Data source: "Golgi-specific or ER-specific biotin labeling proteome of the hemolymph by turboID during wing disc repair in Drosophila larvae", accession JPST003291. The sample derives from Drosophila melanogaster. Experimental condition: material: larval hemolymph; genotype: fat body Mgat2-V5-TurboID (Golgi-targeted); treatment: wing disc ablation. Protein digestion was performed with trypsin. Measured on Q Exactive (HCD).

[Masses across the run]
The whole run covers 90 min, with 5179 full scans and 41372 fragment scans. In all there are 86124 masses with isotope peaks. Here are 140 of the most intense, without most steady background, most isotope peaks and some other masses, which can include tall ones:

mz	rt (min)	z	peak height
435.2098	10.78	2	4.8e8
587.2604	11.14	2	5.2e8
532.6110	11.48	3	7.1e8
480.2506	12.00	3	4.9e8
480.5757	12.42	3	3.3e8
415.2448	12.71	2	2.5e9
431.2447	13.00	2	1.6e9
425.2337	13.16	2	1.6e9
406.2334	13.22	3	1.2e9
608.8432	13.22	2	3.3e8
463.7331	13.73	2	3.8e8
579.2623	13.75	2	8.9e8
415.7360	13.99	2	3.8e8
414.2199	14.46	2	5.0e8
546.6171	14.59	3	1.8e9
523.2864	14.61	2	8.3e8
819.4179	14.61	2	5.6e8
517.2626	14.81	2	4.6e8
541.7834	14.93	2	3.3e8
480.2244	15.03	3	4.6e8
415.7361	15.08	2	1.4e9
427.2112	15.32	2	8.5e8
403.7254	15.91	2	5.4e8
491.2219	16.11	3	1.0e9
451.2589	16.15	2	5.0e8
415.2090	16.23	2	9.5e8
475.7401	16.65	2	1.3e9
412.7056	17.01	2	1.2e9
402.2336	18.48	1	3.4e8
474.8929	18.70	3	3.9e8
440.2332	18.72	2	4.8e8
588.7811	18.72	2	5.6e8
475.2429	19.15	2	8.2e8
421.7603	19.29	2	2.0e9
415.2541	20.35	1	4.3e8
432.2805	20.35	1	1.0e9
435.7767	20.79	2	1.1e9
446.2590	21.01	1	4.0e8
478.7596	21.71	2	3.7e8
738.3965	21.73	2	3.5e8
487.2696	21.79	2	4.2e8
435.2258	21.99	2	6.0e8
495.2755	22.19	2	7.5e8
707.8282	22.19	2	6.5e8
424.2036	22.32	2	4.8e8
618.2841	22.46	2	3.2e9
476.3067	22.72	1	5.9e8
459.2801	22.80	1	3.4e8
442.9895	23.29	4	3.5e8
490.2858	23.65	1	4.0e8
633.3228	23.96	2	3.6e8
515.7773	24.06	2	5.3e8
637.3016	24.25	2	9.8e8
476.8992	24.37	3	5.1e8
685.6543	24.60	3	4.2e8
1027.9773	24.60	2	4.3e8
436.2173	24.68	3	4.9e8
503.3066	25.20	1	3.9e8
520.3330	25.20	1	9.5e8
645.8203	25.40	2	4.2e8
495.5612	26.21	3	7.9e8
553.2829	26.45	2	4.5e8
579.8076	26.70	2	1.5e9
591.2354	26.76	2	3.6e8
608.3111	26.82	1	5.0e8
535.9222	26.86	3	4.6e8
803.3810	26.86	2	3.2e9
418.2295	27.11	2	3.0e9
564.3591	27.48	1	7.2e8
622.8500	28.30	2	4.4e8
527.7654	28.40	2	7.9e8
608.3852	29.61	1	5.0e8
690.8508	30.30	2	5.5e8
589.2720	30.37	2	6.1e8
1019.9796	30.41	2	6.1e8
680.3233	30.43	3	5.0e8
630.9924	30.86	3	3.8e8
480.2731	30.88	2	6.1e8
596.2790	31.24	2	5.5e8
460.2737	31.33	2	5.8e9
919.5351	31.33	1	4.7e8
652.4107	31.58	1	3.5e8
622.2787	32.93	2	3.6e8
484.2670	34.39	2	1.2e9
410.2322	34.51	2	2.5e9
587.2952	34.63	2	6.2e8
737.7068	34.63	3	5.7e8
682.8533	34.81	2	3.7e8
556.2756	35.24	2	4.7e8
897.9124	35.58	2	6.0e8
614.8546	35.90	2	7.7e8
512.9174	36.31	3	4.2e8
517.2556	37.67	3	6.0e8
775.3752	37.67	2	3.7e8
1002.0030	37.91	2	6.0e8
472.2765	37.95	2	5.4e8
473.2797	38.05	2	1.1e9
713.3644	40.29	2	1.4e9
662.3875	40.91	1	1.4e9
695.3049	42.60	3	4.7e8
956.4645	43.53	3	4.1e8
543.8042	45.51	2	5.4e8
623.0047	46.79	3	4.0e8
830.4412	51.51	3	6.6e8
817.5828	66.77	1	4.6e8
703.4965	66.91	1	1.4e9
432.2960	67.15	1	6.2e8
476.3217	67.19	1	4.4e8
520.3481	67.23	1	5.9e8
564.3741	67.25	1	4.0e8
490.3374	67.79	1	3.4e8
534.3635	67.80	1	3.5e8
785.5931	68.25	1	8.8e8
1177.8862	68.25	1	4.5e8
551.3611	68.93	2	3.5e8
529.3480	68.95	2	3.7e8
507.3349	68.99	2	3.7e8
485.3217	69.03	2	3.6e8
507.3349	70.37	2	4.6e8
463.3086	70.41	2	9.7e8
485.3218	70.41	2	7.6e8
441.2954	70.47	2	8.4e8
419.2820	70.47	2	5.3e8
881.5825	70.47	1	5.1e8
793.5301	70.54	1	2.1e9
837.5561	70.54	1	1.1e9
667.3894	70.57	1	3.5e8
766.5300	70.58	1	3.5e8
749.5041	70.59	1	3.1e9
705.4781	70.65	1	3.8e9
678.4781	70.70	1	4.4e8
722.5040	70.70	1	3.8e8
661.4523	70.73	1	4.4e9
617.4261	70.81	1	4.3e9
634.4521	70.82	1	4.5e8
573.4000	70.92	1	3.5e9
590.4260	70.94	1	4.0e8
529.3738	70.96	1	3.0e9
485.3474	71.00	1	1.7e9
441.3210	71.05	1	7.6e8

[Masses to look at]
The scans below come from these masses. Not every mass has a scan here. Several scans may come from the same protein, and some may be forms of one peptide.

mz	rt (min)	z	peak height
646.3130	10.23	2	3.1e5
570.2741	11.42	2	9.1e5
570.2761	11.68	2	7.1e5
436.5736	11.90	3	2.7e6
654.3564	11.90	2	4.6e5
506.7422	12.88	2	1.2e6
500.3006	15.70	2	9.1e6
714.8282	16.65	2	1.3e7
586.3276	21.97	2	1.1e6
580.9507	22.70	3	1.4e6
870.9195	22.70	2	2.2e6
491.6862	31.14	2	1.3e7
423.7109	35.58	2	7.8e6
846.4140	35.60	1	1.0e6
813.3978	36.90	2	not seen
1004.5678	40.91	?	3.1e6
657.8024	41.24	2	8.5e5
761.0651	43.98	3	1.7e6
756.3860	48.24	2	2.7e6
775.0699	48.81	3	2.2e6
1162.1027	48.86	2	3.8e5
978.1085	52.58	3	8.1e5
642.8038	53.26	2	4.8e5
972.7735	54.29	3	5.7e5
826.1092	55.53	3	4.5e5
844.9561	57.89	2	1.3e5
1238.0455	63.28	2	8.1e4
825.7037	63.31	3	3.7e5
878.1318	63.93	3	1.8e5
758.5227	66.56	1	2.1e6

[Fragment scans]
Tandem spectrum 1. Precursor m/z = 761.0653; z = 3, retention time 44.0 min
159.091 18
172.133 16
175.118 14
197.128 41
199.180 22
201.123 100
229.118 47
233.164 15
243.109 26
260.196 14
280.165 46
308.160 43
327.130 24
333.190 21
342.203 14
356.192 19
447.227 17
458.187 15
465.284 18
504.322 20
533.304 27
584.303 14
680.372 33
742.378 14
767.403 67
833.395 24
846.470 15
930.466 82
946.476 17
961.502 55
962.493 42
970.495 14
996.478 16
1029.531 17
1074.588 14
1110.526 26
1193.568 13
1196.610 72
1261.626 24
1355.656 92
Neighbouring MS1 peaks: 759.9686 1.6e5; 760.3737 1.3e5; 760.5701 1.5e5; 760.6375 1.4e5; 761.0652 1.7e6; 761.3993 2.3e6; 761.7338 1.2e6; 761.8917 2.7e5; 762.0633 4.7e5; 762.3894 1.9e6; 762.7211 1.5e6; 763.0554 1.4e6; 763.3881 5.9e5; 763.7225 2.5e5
Explained peaks:
175.118,y1
201.123,a2
229.118,b2
243.109,internal-NQ
327.130,internal-PND
333.190,y3
342.203,b3
356.192,internal-LNQ
533.304,y5
584.303,b5
680.372,y6
742.378,y13²⁺
767.403,y7
930.466,y8
970.495,y17²⁺
1029.531,y9
1355.656,y12
Best hit: DILNQITKPNDVYSFSLASR - near certain

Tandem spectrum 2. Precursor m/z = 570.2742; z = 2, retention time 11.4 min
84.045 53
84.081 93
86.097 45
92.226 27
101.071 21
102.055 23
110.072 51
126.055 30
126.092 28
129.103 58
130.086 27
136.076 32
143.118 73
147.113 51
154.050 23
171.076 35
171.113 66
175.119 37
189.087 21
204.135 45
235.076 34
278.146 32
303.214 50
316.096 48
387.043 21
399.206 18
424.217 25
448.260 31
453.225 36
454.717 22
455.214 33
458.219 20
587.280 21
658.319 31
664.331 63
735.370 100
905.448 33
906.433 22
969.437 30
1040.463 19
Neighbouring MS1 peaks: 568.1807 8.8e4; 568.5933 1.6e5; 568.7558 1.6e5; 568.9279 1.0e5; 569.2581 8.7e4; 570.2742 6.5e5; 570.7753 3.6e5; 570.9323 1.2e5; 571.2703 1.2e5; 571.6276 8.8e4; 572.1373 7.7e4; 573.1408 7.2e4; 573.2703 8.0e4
Explained peaks:
84.045,imm. E-H2O
84.081,imm. K-NH3
102.055,imm. E
126.092,imm. K(ac)-NH3
129.103,y1-H2O
130.086,y1-NH3
143.118,a2
147.113,y1
171.113,b2
448.260,y3
664.331,y5
735.370,y6
969.437,y8
1040.463,y9
Best hit: VASM[Oxidation]ASEK[Acetyl]MK - very likely

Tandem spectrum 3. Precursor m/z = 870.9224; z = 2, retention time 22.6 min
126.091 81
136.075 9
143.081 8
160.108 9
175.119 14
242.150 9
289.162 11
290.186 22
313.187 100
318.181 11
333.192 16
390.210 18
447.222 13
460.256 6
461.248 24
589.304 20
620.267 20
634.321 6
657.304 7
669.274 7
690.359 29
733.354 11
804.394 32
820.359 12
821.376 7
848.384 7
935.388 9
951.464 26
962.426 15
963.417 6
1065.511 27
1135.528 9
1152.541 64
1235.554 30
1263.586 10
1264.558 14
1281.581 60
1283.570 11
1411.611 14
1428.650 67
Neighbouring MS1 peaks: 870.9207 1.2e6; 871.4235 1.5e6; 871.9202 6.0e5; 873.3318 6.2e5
Explained peaks:
126.091,imm. K(ac)-NH3
143.081,b2
175.119,y1
242.150,internal-AK[Acetyl]
289.162,y2
290.186,internal-K[Acetyl]F-CO
313.187,b3
318.181,internal-K[Acetyl]F
390.210,y3
447.222,internal-K[Acetyl]FE
460.256,b4
461.248,y4
589.304,b5
690.359,y6
804.394,y7
951.464,y8
1065.511,y9
1152.541,b10
1264.558,y11-NH3
1281.581,y11
1411.611,y12-NH3
1428.650,y12
Best hit: AAK[Acetyl]FESNFNTQATNR - near certain

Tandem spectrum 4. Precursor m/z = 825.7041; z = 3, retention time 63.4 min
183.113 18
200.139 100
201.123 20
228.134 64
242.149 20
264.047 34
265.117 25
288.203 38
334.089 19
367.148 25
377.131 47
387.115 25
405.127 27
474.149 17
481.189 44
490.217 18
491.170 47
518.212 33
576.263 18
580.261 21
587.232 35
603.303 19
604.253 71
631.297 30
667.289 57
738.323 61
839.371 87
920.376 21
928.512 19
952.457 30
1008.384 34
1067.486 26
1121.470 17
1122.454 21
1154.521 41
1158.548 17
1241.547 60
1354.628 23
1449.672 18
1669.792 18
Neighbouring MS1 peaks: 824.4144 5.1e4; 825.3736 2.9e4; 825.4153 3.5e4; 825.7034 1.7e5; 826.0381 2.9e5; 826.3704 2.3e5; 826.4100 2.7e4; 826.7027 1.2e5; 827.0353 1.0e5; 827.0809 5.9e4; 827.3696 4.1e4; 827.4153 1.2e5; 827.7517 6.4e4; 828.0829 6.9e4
Explained peaks:
200.139,a2
201.123,y2-NH3
228.134,b2
264.047,internal-C[+45.9877]N
334.089,internal-PC[+45.9877]S
367.148,y3
377.131,b3
405.127,internal-PC[+45.9877]SA
474.149,b4-NH3
481.189,y4
490.217,internal-LC[+45.9877]NI
491.170,b4
518.212,internal-PC[+45.9877]SAL
576.263,a5
580.261,y5
587.232,b5-NH3
604.253,b5
631.297,internal-PC[+45.9877]SALL
667.289,y6
738.323,y7
839.371,y8
952.457,y9
1008.384,b9
1067.486,y10
1121.470,b10
1154.521,y11
1241.547,y12
1354.628,y13
Best hit: NLC[+45.9877]NIPC[+45.9877]SALLSSDITASVNC[+45.9877]AK - very likely

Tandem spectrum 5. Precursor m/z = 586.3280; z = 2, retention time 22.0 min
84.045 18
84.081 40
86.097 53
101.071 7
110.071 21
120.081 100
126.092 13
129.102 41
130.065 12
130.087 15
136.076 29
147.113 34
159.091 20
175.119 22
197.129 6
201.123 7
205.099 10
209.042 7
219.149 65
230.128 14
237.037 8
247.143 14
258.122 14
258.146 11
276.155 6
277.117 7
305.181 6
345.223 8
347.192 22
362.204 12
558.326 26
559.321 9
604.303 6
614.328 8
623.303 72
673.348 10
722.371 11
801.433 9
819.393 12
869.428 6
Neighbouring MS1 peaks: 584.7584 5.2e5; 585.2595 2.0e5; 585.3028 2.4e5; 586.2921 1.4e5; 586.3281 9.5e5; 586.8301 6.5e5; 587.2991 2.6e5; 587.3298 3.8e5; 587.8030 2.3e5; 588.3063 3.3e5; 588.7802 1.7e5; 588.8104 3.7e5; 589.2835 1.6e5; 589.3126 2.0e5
Explained peaks:
84.045,imm. Q-NH3
84.081,imm. K-NH3
86.097,imm. L/I
101.071,imm. Q
129.102,y1-H2O
130.087,y1-NH3
147.113,y1
159.091,imm. W
230.128,a2
258.122,b2
258.146,y2-NH3
347.192,b6-H2O²⁺
362.204,y3
558.326,y5
614.328,b5
673.348,y6
801.433,y7
Best hit: WALKDPVSQK - near certain

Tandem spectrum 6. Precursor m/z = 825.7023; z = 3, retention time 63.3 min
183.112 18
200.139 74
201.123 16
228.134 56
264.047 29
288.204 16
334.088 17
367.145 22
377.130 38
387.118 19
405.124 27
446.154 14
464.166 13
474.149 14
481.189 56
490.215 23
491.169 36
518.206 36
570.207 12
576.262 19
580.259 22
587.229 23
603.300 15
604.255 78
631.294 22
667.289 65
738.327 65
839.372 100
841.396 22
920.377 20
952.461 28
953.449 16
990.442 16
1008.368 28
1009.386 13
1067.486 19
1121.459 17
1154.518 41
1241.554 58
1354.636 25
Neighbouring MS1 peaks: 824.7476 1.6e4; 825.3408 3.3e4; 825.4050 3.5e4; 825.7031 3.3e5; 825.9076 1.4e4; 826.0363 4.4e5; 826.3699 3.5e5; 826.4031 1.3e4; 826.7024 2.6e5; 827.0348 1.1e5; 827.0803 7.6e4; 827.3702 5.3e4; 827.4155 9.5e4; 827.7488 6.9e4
The same precursor as scan 4 and at about the same time. Shared peaks include that scan's y6, y7, y8, y9, y10, y11, y12 and y13.
Explained peaks:
200.139,a2
201.123,y2-NH3
228.134,b2
264.047,internal-C[+45.9877]N
334.088,internal-PC[+45.9877]S
367.145,y3
377.130,b3
405.124,internal-PC[+45.9877]SA
464.166,y4-NH3
474.149,b4-NH3
481.189,y4
490.215,internal-LC[+45.9877]NI
491.169,b4
518.206,internal-PC[+45.9877]SAL
576.262,a5
580.259,y5
587.229,b5-NH3
604.255,b5
631.294,internal-PC[+45.9877]SALL
667.289,y6
738.327,y7
839.372,y8
952.461,y9
1008.368,b9
1067.486,y10
1121.459,b10
1154.518,y11
1241.554,y12
1354.636,y13
Best hit: NLC[+45.9877]NIPC[+45.9877]SALLSSDITASVNC[+45.9877]AK - very likely

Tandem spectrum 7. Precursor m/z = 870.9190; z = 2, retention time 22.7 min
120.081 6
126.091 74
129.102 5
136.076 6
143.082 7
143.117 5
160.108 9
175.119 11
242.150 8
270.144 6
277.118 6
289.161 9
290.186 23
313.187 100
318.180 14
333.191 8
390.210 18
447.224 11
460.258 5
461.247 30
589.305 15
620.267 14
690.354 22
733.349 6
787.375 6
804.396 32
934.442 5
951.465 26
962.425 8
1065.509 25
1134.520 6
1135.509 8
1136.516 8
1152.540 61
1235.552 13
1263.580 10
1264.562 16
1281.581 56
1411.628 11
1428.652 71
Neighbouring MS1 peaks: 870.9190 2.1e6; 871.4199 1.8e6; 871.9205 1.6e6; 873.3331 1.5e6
Same precursor as scan 3 and at about the same time. The peaks in common include scan 3's y3, y4, y6, y7, y8, y9, y11 and y12.
Explained peaks:
120.081,imm. F
126.091,imm. K(ac)-NH3
143.082,b2
143.117,imm. K(ac)
175.119,y1
242.150,internal-AK[Acetyl]
277.118,internal-FE
289.161,y2
290.186,internal-K[Acetyl]F-CO
313.187,b3
318.180,internal-K[Acetyl]F
390.210,y3
447.224,internal-K[Acetyl]FE
460.258,b4
461.247,y4
690.354,y6
787.375,y7-NH3
804.396,y7
934.442,y8-NH3
951.465,y8
1065.509,y9
1134.520,b10-H2O
1135.509,b10-NH3
1136.516,b10-NH3 iso1
1152.540,b10
1264.562,y11-NH3
1281.581,y11
1411.628,y12-NH3
1428.652,y12
Best hit: AAK[Acetyl]FESNFNTQATNR - near certain

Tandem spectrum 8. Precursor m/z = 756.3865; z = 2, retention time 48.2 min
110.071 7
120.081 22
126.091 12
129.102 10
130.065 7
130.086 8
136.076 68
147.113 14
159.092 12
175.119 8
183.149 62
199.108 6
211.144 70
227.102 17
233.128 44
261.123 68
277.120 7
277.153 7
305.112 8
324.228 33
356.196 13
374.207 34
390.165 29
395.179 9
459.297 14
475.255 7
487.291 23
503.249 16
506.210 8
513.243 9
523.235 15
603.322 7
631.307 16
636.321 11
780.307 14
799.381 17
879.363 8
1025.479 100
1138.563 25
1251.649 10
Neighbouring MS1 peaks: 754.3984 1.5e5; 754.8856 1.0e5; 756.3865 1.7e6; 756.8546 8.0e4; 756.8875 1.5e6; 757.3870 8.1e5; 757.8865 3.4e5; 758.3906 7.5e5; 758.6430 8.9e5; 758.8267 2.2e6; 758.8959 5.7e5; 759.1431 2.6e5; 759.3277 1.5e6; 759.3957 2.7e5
Explained peaks:
129.102,y1-H2O
130.086,y1-NH3
136.076,imm. Y
147.113,y1
183.149,internal-PI-CO
199.108,internal-PE-CO
211.144,internal-PI
227.102,internal-PE
233.128,a2
261.123,b2
277.153,internal-YL
324.228,internal-PIL
356.196,b3-H2O
374.207,b3
390.165,internal-PEY
395.179,y3
459.297,a4
487.291,b4
503.249,internal-LPEY
506.210,y4-NH3
513.243,y8²⁺
523.235,y4
631.307,internal-PEYLQ
636.321,y5
780.307,internal-PEYLQC[+45.9877]
799.381,y6
1025.479,y8
1138.563,y9
1251.649,y10
Best hit: YPILPEYLQC[+45.9877]VK - very likely

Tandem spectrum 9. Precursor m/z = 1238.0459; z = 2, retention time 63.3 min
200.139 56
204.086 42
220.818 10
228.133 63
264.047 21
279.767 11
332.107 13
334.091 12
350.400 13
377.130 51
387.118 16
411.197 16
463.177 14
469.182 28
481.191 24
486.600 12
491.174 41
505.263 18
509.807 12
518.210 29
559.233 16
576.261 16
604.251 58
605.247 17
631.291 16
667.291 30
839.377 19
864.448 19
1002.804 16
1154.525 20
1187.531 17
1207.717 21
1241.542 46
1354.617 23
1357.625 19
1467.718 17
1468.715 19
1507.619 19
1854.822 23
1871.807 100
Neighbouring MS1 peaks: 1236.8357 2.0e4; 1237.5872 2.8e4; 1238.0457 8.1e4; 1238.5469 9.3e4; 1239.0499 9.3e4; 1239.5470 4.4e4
The same neutral mass as scan 6, in a different charge state and at about the same time. Shared peaks include that scan's b4, b5, y4, y6, y8, y11, y12 and y13.
Explained peaks:
200.139,a2
228.133,b2
264.047,internal-C[+45.9877]N
334.091,internal-PC[+45.9877]S
377.130,b3
463.177,y4-H2O
481.191,y4
491.174,b4
518.210,internal-PC[+45.9877]SAL
576.261,a5
604.251,b5
631.291,internal-PC[+45.9877]SALL
667.291,y6
839.377,y8
1154.525,y11
1241.542,y12
1354.617,y13
1467.718,y14
1468.715,y14 iso1
1854.822,y18-NH3
1871.807,y18
Best hit: NLC[+45.9877]NIPC[+45.9877]SALLSSDITASVNC[+45.9877]AK - very likely

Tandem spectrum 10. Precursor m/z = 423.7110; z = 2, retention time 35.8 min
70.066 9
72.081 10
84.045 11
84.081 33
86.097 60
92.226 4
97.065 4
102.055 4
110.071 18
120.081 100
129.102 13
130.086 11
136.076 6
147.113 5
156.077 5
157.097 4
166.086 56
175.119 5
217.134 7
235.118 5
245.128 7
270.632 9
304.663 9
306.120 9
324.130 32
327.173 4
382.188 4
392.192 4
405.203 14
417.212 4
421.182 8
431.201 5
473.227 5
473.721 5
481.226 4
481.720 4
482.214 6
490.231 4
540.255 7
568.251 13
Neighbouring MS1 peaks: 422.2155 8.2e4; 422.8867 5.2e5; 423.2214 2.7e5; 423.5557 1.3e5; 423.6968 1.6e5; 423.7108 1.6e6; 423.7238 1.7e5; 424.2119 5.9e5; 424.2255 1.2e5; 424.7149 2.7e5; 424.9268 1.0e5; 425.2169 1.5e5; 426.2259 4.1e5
Explained peaks:
70.066,imm. P
86.097,imm. L/I
110.071,imm. H
120.081,imm. F
166.086,y1
217.134,internal-PF-CO
235.118,internal-HP
245.128,internal-PF
306.120,b3-H2O
324.130,b3
382.188,internal-HPF
421.182,b4
540.255,a5
568.251,b5
Best hit: ADHPFLF - very likely

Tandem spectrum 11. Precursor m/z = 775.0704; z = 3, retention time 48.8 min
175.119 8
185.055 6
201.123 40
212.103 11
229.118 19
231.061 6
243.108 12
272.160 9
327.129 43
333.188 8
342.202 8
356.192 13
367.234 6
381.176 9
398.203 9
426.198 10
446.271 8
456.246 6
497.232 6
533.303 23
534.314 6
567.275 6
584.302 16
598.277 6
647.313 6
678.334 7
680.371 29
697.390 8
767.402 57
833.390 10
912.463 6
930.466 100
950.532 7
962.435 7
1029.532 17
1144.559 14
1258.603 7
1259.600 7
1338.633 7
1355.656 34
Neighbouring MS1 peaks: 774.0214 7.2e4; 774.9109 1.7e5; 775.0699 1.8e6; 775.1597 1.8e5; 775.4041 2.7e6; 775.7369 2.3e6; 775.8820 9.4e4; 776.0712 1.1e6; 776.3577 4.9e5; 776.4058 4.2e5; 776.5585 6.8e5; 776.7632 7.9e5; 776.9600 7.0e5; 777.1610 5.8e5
Compared with scan 1, this peptide measures about 42.02 Da heavier. Shared peaks include that scan's y1, y3, y5, y6, y7, y8, y9 and y12.
Explained peaks:
175.119,y1
201.123,a2
212.103,internal-PN
229.118,b2
243.108,internal-NQ
272.160,internal-TK[Acetyl]
327.129,internal-PND
333.188,y3
342.202,b3
356.192,internal-LNQ
426.198,internal-PNDV
446.271,y4
456.246,b4
497.232,internal-K[Acetyl]PND
533.303,y5
567.275,b5-NH3
584.302,b5
678.334,y12²⁺
680.371,y6
697.390,b6
767.402,y7
912.463,y8-H2O
930.466,y8
950.532,b8-H2O
1029.532,y9
1144.559,y10
1258.603,y11
1259.600,y11 iso1
1338.633,y12-NH3
1355.656,y12
Best hit: DILNQITK[Acetyl]PNDVYSFSLASR - near certain

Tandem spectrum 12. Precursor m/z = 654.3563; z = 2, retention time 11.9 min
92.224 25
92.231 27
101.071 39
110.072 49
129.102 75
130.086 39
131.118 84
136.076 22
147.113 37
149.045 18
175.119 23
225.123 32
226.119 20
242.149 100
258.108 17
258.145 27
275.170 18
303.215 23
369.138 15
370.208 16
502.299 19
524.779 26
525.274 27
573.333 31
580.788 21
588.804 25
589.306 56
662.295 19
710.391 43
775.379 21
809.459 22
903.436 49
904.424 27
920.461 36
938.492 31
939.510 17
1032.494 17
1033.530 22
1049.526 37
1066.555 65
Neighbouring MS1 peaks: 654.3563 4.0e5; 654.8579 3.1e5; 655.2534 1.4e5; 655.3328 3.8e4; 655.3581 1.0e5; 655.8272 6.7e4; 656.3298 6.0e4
Explained peaks:
101.071,imm. Q
110.072,imm. H
129.102,y1-H2O
130.086,y1-NH3
147.113,y1
225.123,b2-NH3
242.149,b2
258.108,internal-QE
258.145,y2-NH3
275.170,y2
370.208,b3
502.299,y4
524.779,y9-H2O²⁺
525.274,y9-NH3²⁺
573.333,y5
588.804,y10-H2O²⁺
589.306,y10-NH3²⁺
710.391,y6
809.459,y7
903.436,b8-NH3
920.461,b8
938.492,y8
1033.530,b9
1049.526,y9-NH3
1066.555,y9
Best hit: IQQEVHANLQK - near certain

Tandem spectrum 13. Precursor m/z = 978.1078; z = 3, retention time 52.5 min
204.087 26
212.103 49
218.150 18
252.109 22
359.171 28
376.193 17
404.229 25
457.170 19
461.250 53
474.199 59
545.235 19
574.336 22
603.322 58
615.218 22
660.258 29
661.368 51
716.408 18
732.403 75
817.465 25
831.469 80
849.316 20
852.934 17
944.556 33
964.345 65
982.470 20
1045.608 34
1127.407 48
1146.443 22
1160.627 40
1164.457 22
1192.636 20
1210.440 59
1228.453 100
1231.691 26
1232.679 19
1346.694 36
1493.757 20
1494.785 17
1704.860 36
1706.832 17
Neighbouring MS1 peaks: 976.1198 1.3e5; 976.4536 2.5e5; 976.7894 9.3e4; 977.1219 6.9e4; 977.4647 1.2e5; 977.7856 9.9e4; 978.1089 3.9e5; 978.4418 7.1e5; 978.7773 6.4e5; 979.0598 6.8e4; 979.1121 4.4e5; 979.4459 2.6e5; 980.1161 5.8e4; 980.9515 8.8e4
Explained peaks:
212.103,internal-PN
218.150,y2
252.109,b2
359.171,internal-PNF
404.229,y3
461.250,y4
474.199,internal-PNFD
545.235,internal-PNFDA
574.336,y5
660.258,internal-PNFDAD
661.368,y6
732.403,y7
831.469,y8
852.934,y16²⁺
944.556,y9
1045.608,y10
1127.407,b9
1160.627,y11
1210.440,b10-H2O
1228.453,b10
1346.694,y13
1493.757,y14
1704.860,y16
Best hit: HNSEM[Dioxidation]SFDFTPNFDADTLVASLGWAK - very likely

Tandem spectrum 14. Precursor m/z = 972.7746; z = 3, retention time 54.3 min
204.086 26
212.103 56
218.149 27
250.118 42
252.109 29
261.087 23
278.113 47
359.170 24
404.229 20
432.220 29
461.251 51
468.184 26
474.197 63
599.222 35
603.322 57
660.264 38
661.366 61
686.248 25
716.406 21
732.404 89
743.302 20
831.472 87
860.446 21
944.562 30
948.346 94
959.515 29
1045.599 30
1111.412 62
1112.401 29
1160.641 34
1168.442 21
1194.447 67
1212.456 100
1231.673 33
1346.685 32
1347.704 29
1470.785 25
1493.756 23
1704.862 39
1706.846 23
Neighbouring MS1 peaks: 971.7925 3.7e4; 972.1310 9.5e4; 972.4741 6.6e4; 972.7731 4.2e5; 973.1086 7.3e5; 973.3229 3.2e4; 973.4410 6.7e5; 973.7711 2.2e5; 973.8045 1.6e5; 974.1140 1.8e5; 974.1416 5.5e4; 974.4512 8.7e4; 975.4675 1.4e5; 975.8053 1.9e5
Compared with scan 13, this peptide measures about 16.00 Da lighter. Recurring here: that scan's y7, y8, y9, y10, y11, y13, y14 and y16. Shifted by that mass: that scan's b9 to 1111.412, b10 to 1212.456.
Explained peaks:
212.103,internal-PN
218.149,y2
252.109,b2
359.170,internal-PNF
404.229,y3
461.251,y4
468.184,b4
474.197,internal-PNFD
660.264,internal-PNFDAD
661.366,y6
732.404,y7
831.472,y8
944.562,y9
1045.599,y10
1111.412,b9
1160.641,y11
1194.447,b10-H2O
1212.456,b10
1231.673,y12
1346.685,y13
1493.756,y14
1704.862,y16
Best hit: HNSEM[Oxidation]SFDFTPNFDADTLVASLGWAK - near certain

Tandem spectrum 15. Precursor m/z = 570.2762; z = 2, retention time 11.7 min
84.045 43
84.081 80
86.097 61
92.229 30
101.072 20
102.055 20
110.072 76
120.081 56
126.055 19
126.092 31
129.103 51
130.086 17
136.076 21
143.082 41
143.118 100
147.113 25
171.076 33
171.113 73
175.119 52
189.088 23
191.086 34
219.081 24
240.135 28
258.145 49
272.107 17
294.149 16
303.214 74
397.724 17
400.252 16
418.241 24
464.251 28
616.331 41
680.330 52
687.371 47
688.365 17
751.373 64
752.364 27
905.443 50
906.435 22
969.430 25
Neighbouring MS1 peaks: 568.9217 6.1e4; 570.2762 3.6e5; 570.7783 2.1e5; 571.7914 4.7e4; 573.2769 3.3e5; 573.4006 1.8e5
The same precursor as scan 2 and at about the same time. A modification may sit on another residue here, which would move the fragments between the two sites. The peaks in common include that scan's b2, y1 and y8.
Explained peaks:
84.045,imm. E-H2O
84.081,imm. K-NH3
102.055,imm. E
126.092,imm. K(ac)-NH3
129.103,y1-H2O
130.086,y1-NH3
143.118,a2
147.113,y1
171.113,b2
240.135,b3-H2O
258.145,b3
294.149,y2
464.251,y3
616.331,y5-CH4SO
680.330,y5
687.371,y6-CH4SO
751.373,y6
905.443,y8-CH4SO
969.430,y8
Best hit: VASMASEK[Acetyl]M[Oxidation]K - very likely

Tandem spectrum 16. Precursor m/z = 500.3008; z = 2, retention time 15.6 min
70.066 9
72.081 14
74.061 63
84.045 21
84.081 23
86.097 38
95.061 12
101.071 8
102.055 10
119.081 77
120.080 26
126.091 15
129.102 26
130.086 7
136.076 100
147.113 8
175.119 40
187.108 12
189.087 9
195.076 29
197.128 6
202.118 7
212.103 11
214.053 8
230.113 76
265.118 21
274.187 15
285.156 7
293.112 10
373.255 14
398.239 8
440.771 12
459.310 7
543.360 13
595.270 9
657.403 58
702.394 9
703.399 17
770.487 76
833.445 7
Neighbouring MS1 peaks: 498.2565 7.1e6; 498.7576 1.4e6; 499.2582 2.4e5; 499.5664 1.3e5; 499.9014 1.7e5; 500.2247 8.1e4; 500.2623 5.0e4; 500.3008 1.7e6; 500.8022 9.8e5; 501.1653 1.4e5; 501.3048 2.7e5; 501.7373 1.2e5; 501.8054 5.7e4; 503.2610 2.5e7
Explained peaks:
72.081,imm. V
74.061,a1
84.045,imm. Q-NH3
86.097,imm. L/I
101.071,imm. Q
126.091,imm. K(ac)-NH3
175.119,y1
202.118,a2
212.103,b2-H2O
230.113,b2
274.187,y2
285.156,internal-NK[Acetyl]
373.255,y3
398.239,internal-INK[Acetyl]
543.360,y4
657.403,y5
770.487,y6
Best hit: TQINK[Acetyl]VVR - very likely

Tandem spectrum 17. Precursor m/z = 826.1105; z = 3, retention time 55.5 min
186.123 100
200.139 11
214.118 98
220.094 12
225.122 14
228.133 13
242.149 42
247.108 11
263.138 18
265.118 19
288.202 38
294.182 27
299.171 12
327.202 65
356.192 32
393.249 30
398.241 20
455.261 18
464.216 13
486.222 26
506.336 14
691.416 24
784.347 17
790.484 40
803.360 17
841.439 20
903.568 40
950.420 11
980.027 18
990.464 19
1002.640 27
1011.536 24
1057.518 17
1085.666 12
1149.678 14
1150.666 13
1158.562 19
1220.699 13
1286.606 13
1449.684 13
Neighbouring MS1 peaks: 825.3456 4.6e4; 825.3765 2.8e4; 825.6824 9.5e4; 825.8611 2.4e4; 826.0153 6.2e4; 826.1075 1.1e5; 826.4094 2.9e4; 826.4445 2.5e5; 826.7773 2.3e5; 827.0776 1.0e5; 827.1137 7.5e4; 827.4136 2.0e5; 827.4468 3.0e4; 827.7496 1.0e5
Explained peaks:
186.123,a2
214.118,b2
294.182,y2
299.171,internal-NAI
327.202,b3
393.249,y3
398.241,internal-LVNA
455.261,b4
486.222,internal-PSSVD
506.336,y4
691.416,y6
790.484,y7
903.568,y8
1002.640,y9
1011.536,y19²⁺
1149.678,y10
1220.699,y11
Best hit: NVLQPSSVDSQTAM[Oxidation]VLVNAIVFK - near certain
Probable co-eluting peptide: IQNIVELGYYQTTDGHMIDLR (3+), giving b2 242.149, y2 288.202, b3 356.192, y7 841.439, y9 1057.518, y10 1158.562, y12 1449.684

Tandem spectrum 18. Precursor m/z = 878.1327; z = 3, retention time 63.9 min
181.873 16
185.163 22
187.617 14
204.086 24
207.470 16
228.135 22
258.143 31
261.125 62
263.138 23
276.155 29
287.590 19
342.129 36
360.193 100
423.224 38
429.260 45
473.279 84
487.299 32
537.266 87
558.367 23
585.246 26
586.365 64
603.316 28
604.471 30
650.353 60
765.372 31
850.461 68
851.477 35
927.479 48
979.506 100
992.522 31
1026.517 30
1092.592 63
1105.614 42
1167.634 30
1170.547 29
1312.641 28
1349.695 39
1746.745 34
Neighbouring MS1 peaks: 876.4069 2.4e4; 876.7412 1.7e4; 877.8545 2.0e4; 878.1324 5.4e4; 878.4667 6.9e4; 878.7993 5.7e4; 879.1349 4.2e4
Explained peaks:
228.135,internal-IN
258.143,y2-H2O
261.125,b2
276.155,y2
342.129,internal-PDE
360.193,b3
423.224,y3
473.279,b4
537.266,y4
558.367,a5
586.365,b5
650.353,y5
850.461,y7
927.479,b8
979.506,y8
1092.592,y9
1349.695,y11
Best hit: M[Oxidation]LVLLPDEVSGLEQLESIINFEK - near certain

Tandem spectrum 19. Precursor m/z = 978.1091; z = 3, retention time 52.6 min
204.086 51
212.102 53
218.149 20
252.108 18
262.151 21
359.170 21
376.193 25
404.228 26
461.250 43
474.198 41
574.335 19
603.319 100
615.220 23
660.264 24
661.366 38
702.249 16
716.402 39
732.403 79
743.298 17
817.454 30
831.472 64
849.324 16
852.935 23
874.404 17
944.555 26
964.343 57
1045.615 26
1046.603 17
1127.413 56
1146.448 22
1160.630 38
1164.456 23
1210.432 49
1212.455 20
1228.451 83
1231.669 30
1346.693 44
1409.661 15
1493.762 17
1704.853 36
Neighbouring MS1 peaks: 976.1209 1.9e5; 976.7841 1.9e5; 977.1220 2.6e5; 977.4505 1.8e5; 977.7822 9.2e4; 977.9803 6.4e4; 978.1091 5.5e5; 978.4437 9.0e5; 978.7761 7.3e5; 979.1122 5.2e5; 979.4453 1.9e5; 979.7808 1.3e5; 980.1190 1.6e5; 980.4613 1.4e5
The same precursor as scan 13 and at about the same time. Shared peaks include that scan's y7, y8, y9, y11, y13, y14, y16 and y16²⁺.
Explained peaks:
212.102,internal-PN
218.149,y2
252.108,b2
359.170,internal-PNF
404.228,y3
461.250,y4
474.198,internal-PNFD
574.335,y5
660.264,internal-PNFDAD
661.366,y6
732.403,y7
831.472,y8
852.935,y16²⁺
944.555,y9
1127.413,b9
1160.630,y11
1228.451,b10
1231.669,y12
1346.693,y13
1493.762,y14
1704.853,y16
Best hit: HNSEM[Dioxidation]SFDFTPNFDADTLVASLGWAK - very likely

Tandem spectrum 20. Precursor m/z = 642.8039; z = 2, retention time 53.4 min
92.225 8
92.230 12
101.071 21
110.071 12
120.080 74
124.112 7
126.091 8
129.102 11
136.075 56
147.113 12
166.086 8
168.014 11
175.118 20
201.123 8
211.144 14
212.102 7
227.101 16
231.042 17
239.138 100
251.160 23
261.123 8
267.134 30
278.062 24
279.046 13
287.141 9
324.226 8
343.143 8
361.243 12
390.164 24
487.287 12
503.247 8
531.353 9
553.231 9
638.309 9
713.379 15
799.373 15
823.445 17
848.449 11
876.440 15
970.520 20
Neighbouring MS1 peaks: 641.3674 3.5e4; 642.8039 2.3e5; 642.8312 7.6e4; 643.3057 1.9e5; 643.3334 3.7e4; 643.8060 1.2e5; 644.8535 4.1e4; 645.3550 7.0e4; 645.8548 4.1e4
Against scan 8, the neutral mass is about 227.17 Da lighter. The peaks in common include scan 8's b2 and b4. Shifted by that mass: scan 8's y3 to 168.014 (y1 here).
Explained peaks:
101.071,imm. Q
136.075,imm. Y
168.014,y1
261.123,b2
278.062,y2-H2O
279.046,y2-NH3
487.287,b4
713.379,b6
848.449,a7
876.440,b7
Best hit: YPILPEYLQC[+45.9877] - very likely

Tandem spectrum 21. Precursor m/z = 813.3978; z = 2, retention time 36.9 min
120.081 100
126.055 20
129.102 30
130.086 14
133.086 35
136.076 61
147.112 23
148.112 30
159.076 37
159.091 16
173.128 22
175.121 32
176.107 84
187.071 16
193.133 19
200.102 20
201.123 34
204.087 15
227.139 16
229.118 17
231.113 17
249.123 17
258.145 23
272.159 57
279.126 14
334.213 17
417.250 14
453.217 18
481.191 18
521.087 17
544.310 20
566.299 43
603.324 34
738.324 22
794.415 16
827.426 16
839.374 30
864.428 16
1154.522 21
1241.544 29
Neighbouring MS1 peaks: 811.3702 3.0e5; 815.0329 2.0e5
Against scan 9, the neutral mass is about 849.30 Da lighter. The peaks in common include scan 9's y4, y8, y11 and y12.
Explained peaks:
129.102,y1-H2O
130.086,y1-NH3
147.112,y1
159.076,b2
201.123,y2-NH3
258.145,internal-ASV
272.159,b3
481.191,y4
738.324,y7
839.374,y8
1154.522,y11
1241.544,y12
Best hit: SALLSSDITASVNC[+45.9877]AK - very likely

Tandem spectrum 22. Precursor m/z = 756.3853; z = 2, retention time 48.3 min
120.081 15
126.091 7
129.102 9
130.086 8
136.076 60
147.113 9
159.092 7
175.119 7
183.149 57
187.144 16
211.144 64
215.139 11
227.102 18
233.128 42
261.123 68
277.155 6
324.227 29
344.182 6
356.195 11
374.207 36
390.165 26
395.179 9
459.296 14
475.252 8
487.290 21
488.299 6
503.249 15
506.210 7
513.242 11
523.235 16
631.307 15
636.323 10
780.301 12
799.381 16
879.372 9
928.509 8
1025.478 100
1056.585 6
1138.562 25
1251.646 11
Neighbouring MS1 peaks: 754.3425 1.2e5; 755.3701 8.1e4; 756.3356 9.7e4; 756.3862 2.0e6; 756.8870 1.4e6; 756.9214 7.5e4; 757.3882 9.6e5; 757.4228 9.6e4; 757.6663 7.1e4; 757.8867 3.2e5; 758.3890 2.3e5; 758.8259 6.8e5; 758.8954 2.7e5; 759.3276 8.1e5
Same precursor as scan 8 and at about the same time. The peaks in common include that scan's y3, y4, y5, y6, y8, y8²⁺, y9 and y10.
Explained peaks:
129.102,y1-H2O
130.086,y1-NH3
136.076,imm. Y
147.113,y1
183.149,internal-PI-CO
211.144,internal-PI
227.102,internal-PE
233.128,a2
261.123,b2
277.155,internal-YL
324.227,internal-PIL
356.195,b3-H2O
374.207,b3
390.165,internal-PEY
395.179,y3
459.296,a4
487.290,b4
503.249,internal-LPEY
506.210,y4-NH3
513.242,y8²⁺
523.235,y4
631.307,internal-PEYLQ
636.323,y5
780.301,internal-PEYLQC[+45.9877]
799.381,y6
1025.478,y8
1138.562,y9
1251.646,y10
Best hit: YPILPEYLQC[+45.9877]VK - very likely

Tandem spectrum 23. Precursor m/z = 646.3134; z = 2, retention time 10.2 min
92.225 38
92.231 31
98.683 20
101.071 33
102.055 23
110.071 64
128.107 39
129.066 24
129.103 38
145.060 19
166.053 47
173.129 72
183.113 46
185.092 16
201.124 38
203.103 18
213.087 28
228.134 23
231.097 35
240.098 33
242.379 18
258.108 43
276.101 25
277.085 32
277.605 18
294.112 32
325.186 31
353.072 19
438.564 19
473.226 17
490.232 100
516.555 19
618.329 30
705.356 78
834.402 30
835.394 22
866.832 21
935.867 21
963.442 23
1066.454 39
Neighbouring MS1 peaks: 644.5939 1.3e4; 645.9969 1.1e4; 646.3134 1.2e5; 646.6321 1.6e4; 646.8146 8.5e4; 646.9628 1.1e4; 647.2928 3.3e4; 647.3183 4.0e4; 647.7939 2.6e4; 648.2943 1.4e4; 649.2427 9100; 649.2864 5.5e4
Explained peaks:
101.071,imm. Q
102.055,imm. E
166.053,y1
173.129,a2
183.113,b2-H2O
201.124,b2
276.101,y2-H2O
277.085,y2-NH3
294.112,y2
325.186,internal-PVQ
473.226,y8-NH3²⁺
490.232,y4
618.329,y5
705.356,y6
834.402,y7
Best hit: VTEQESKPVQM[Oxidation] - near certain

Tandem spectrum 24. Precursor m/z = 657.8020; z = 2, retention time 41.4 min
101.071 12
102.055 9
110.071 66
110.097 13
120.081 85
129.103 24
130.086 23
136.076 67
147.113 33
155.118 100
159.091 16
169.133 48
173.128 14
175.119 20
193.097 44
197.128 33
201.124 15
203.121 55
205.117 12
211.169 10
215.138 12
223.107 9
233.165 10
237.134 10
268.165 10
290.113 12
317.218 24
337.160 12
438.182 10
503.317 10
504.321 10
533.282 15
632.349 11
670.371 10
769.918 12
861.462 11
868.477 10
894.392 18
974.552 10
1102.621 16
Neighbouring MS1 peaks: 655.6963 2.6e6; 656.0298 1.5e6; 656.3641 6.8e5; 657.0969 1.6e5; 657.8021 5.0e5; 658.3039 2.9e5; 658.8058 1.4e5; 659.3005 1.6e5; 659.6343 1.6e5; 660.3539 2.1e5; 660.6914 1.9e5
Explained peaks:
129.103,y1-H2O
130.086,y1-NH3
136.076,imm. Y
147.113,y1
159.091,imm. W
193.097,a2
201.124,y2-NH3
290.113,b3-H2O
438.182,y4
894.392,y8
Best hit: GYSLGNWVC[+45.9877]AAK - very likely

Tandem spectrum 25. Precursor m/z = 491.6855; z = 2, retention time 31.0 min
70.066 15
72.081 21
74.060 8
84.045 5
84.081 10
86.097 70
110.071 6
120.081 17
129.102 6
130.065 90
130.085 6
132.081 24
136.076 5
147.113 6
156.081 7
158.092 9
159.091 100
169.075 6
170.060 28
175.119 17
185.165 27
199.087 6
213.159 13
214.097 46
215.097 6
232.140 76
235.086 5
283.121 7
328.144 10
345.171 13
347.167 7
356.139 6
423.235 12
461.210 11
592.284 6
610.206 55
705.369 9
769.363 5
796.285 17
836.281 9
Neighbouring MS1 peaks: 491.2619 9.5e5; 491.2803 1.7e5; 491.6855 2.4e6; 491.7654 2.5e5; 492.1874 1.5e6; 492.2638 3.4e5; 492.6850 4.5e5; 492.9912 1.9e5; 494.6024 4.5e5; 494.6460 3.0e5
Explained peaks:
158.092,y1-NH3
159.091,imm. W
175.119,y1
232.140,y2
345.171,a2
347.167,y3
461.210,y4
610.206,y5
796.285,y6
Best hit: WWC[+45.9877]NDGR - very likely

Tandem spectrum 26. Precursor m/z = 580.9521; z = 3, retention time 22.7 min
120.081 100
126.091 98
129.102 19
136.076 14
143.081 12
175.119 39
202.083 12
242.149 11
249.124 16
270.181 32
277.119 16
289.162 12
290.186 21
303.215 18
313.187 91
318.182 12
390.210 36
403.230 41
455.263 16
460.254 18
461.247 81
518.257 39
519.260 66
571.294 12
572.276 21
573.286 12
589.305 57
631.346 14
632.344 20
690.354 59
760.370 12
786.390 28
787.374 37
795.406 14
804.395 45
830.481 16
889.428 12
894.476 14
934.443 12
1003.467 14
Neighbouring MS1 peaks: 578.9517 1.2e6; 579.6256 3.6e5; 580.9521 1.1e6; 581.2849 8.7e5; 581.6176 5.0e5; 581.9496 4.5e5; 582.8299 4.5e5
Same neutral mass as scan 3, at another charge and at about the same time. Shared peaks include that scan's b3, b4, y1, y2, y3, y4, y6 and y7.
Explained peaks:
120.081,imm. F
126.091,imm. K(ac)-NH3
143.081,b2
175.119,y1
202.083,internal-SN
242.149,internal-AK[Acetyl]
249.124,internal-FE-CO
277.119,internal-FE
289.162,y2
290.186,internal-K[Acetyl]F-CO
313.187,b3
318.182,internal-K[Acetyl]F
390.210,y3
460.254,b4
461.247,y4
518.257,internal-AK[Acetyl]FE
572.276,b5-NH3
690.354,y6
786.390,y7-H2O
787.374,y7-NH3
804.395,y7
934.443,y8-NH3
Best hit: AAK[Acetyl]FESNFNTQATNR - very likely

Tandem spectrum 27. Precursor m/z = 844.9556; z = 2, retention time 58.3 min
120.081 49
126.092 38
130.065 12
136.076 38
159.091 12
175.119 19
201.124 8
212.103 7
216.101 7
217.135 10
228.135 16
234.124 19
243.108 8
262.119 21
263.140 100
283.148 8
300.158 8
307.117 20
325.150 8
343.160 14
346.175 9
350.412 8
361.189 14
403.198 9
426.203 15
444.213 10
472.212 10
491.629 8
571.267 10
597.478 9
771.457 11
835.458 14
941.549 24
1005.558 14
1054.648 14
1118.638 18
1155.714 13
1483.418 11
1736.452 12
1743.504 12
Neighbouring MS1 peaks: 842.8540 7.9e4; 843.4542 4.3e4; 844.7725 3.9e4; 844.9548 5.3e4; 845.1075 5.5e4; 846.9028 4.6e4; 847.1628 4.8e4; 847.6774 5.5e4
Explained peaks: no ion series assigned
Best hit: no peptide assigned

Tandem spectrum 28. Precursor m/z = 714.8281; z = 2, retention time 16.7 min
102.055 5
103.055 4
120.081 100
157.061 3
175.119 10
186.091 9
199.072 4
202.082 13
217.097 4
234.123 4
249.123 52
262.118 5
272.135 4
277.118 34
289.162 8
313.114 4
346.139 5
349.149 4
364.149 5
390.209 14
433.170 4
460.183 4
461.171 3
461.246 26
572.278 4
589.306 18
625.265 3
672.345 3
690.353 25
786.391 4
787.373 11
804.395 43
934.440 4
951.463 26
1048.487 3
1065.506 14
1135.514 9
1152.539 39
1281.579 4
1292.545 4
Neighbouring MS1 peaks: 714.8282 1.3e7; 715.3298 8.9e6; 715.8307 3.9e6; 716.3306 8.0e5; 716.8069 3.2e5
Compared with scan 7, this peptide measures about 312.18 Da lighter. The peaks in common include scan 7's y2, y3, y4, y6, y7, y8, y9 and y11.
Explained peaks:
102.055,imm. E
120.081,imm. F
175.119,y1
202.082,internal-SN
234.123,internal-NF-CO
249.123,a2
262.118,internal-NF
272.135,y2-NH3
277.118,b2
289.162,y2
346.139,b3-H2O
349.149,internal-SNF
364.149,b3
390.209,y3
460.183,b4-H2O
461.171,b4-NH3
461.246,y4
572.278,y5-NH3
589.306,y5
625.265,b5
672.345,y6-H2O
690.353,y6
786.391,y7-H2O
787.373,y7-NH3
804.395,y7
934.440,y8-NH3
951.463,y8
1048.487,y9-NH3
1065.506,y9
1135.514,y10-NH3
1152.539,y10
1281.579,y11
Best hit: FESNFNTQATNR - near certain

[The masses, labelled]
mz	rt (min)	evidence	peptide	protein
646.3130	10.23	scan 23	VTEQESKPVQM[Oxidation]	SERPINB14 of Gallus gallus, a contaminant
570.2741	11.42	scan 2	VASM[Oxidation]ASEK[Acetyl]MK	SERPINB14 of Gallus gallus, a contaminant
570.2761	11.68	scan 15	VASMASEK[Acetyl]M[Oxidation]K	SERPINB14 of Gallus gallus, a contaminant
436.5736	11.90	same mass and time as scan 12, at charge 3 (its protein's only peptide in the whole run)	IQQEVHANLQK	Bbd (rests on one peptide)
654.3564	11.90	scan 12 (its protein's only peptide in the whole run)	IQQEVHANLQK	Bbd (rests on one peptide)
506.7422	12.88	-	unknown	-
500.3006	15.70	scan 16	TQINK[Acetyl]VVR	SERPINB14 of Gallus gallus, a contaminant
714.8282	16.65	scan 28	FESNFNTQATNR	LYZ of Gallus gallus, a contaminant
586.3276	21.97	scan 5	WALKDPVSQK	Npc2g
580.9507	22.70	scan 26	AAK[Acetyl]FESNFNTQATNR	LYZ of Gallus gallus, a contaminant
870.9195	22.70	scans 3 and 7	AAK[Acetyl]FESNFNTQATNR	LYZ of Gallus gallus, a contaminant
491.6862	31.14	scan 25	WWC[+45.9877]NDGR	LYZ of Gallus gallus, a contaminant
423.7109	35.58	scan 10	ADHPFLF	SERPINB14 of Gallus gallus, a contaminant
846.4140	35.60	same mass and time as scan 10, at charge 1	ADHPFLF	SERPINB14 of Gallus gallus, a contaminant
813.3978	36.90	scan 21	SALLSSDITASVNC[+45.9877]AK	LYZ of Gallus gallus, a contaminant
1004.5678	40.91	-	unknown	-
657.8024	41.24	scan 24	GYSLGNWVC[+45.9877]AAK	LYZ of Gallus gallus, a contaminant
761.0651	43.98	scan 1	DILNQITKPNDVYSFSLASR	SERPINB14 of Gallus gallus, a contaminant
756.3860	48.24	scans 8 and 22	YPILPEYLQC[+45.9877]VK	SERPINB14 of Gallus gallus, a contaminant
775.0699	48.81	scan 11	DILNQITK[Acetyl]PNDVYSFSLASR	SERPINB14 of Gallus gallus, a contaminant
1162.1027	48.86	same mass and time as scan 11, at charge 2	DILNQITK[Acetyl]PNDVYSFSLASR	SERPINB14 of Gallus gallus, a contaminant
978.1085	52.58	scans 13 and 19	HNSEM[Dioxidation]SFDFTPNFDADTLVASLGWAK	Npc2g
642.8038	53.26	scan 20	YPILPEYLQC[+45.9877]	SERPINB14 of Gallus gallus, a contaminant
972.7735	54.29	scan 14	HNSEM[Oxidation]SFDFTPNFDADTLVASLGWAK	Npc2g
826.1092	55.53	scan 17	NVLQPSSVDSQTAM[Oxidation]VLVNAIVFK	SERPINB14 of Gallus gallus, a contaminant
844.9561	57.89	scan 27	unknown	-
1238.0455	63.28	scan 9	NLC[+45.9877]NIPC[+45.9877]SALLSSDITASVNC[+45.9877]AK	LYZ of Gallus gallus, a contaminant
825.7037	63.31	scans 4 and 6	NLC[+45.9877]NIPC[+45.9877]SALLSSDITASVNC[+45.9877]AK	LYZ of Gallus gallus, a contaminant
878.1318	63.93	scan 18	M[Oxidation]LVLLPDEVSGLEQLESIINFEK	SERPINB14 of Gallus gallus, a contaminant
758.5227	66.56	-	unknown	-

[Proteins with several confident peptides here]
- Scans 1, 2, 8, 10, 11, 15, 16, 17, 18, 20, 22 and 23: 9 peptides of Ovalbumin (SERPINB14, P01012, Gallus gallus), a common contaminant. These scans cover residues 52-59, 86-105, 112-123, 160-182, 201-211, 220-229, 242-264 and 361-367 of its 386 residues.
- Scans 3, 4, 6, 7, 9, 21, 24, 25, 26 and 28: 6 peptides of Lysozyme C (LYZ, P00698, Gallus gallus), a common contaminant. These scans cover residues 40-63, 80-86 and 92-114 of its 147 residues.
- Scans 5, 13, 14 and 19: 2 peptides of RE56164p (Npc2g, Q8IGP0). These scans cover residues 72-97 and 147-156 of its 168 residues.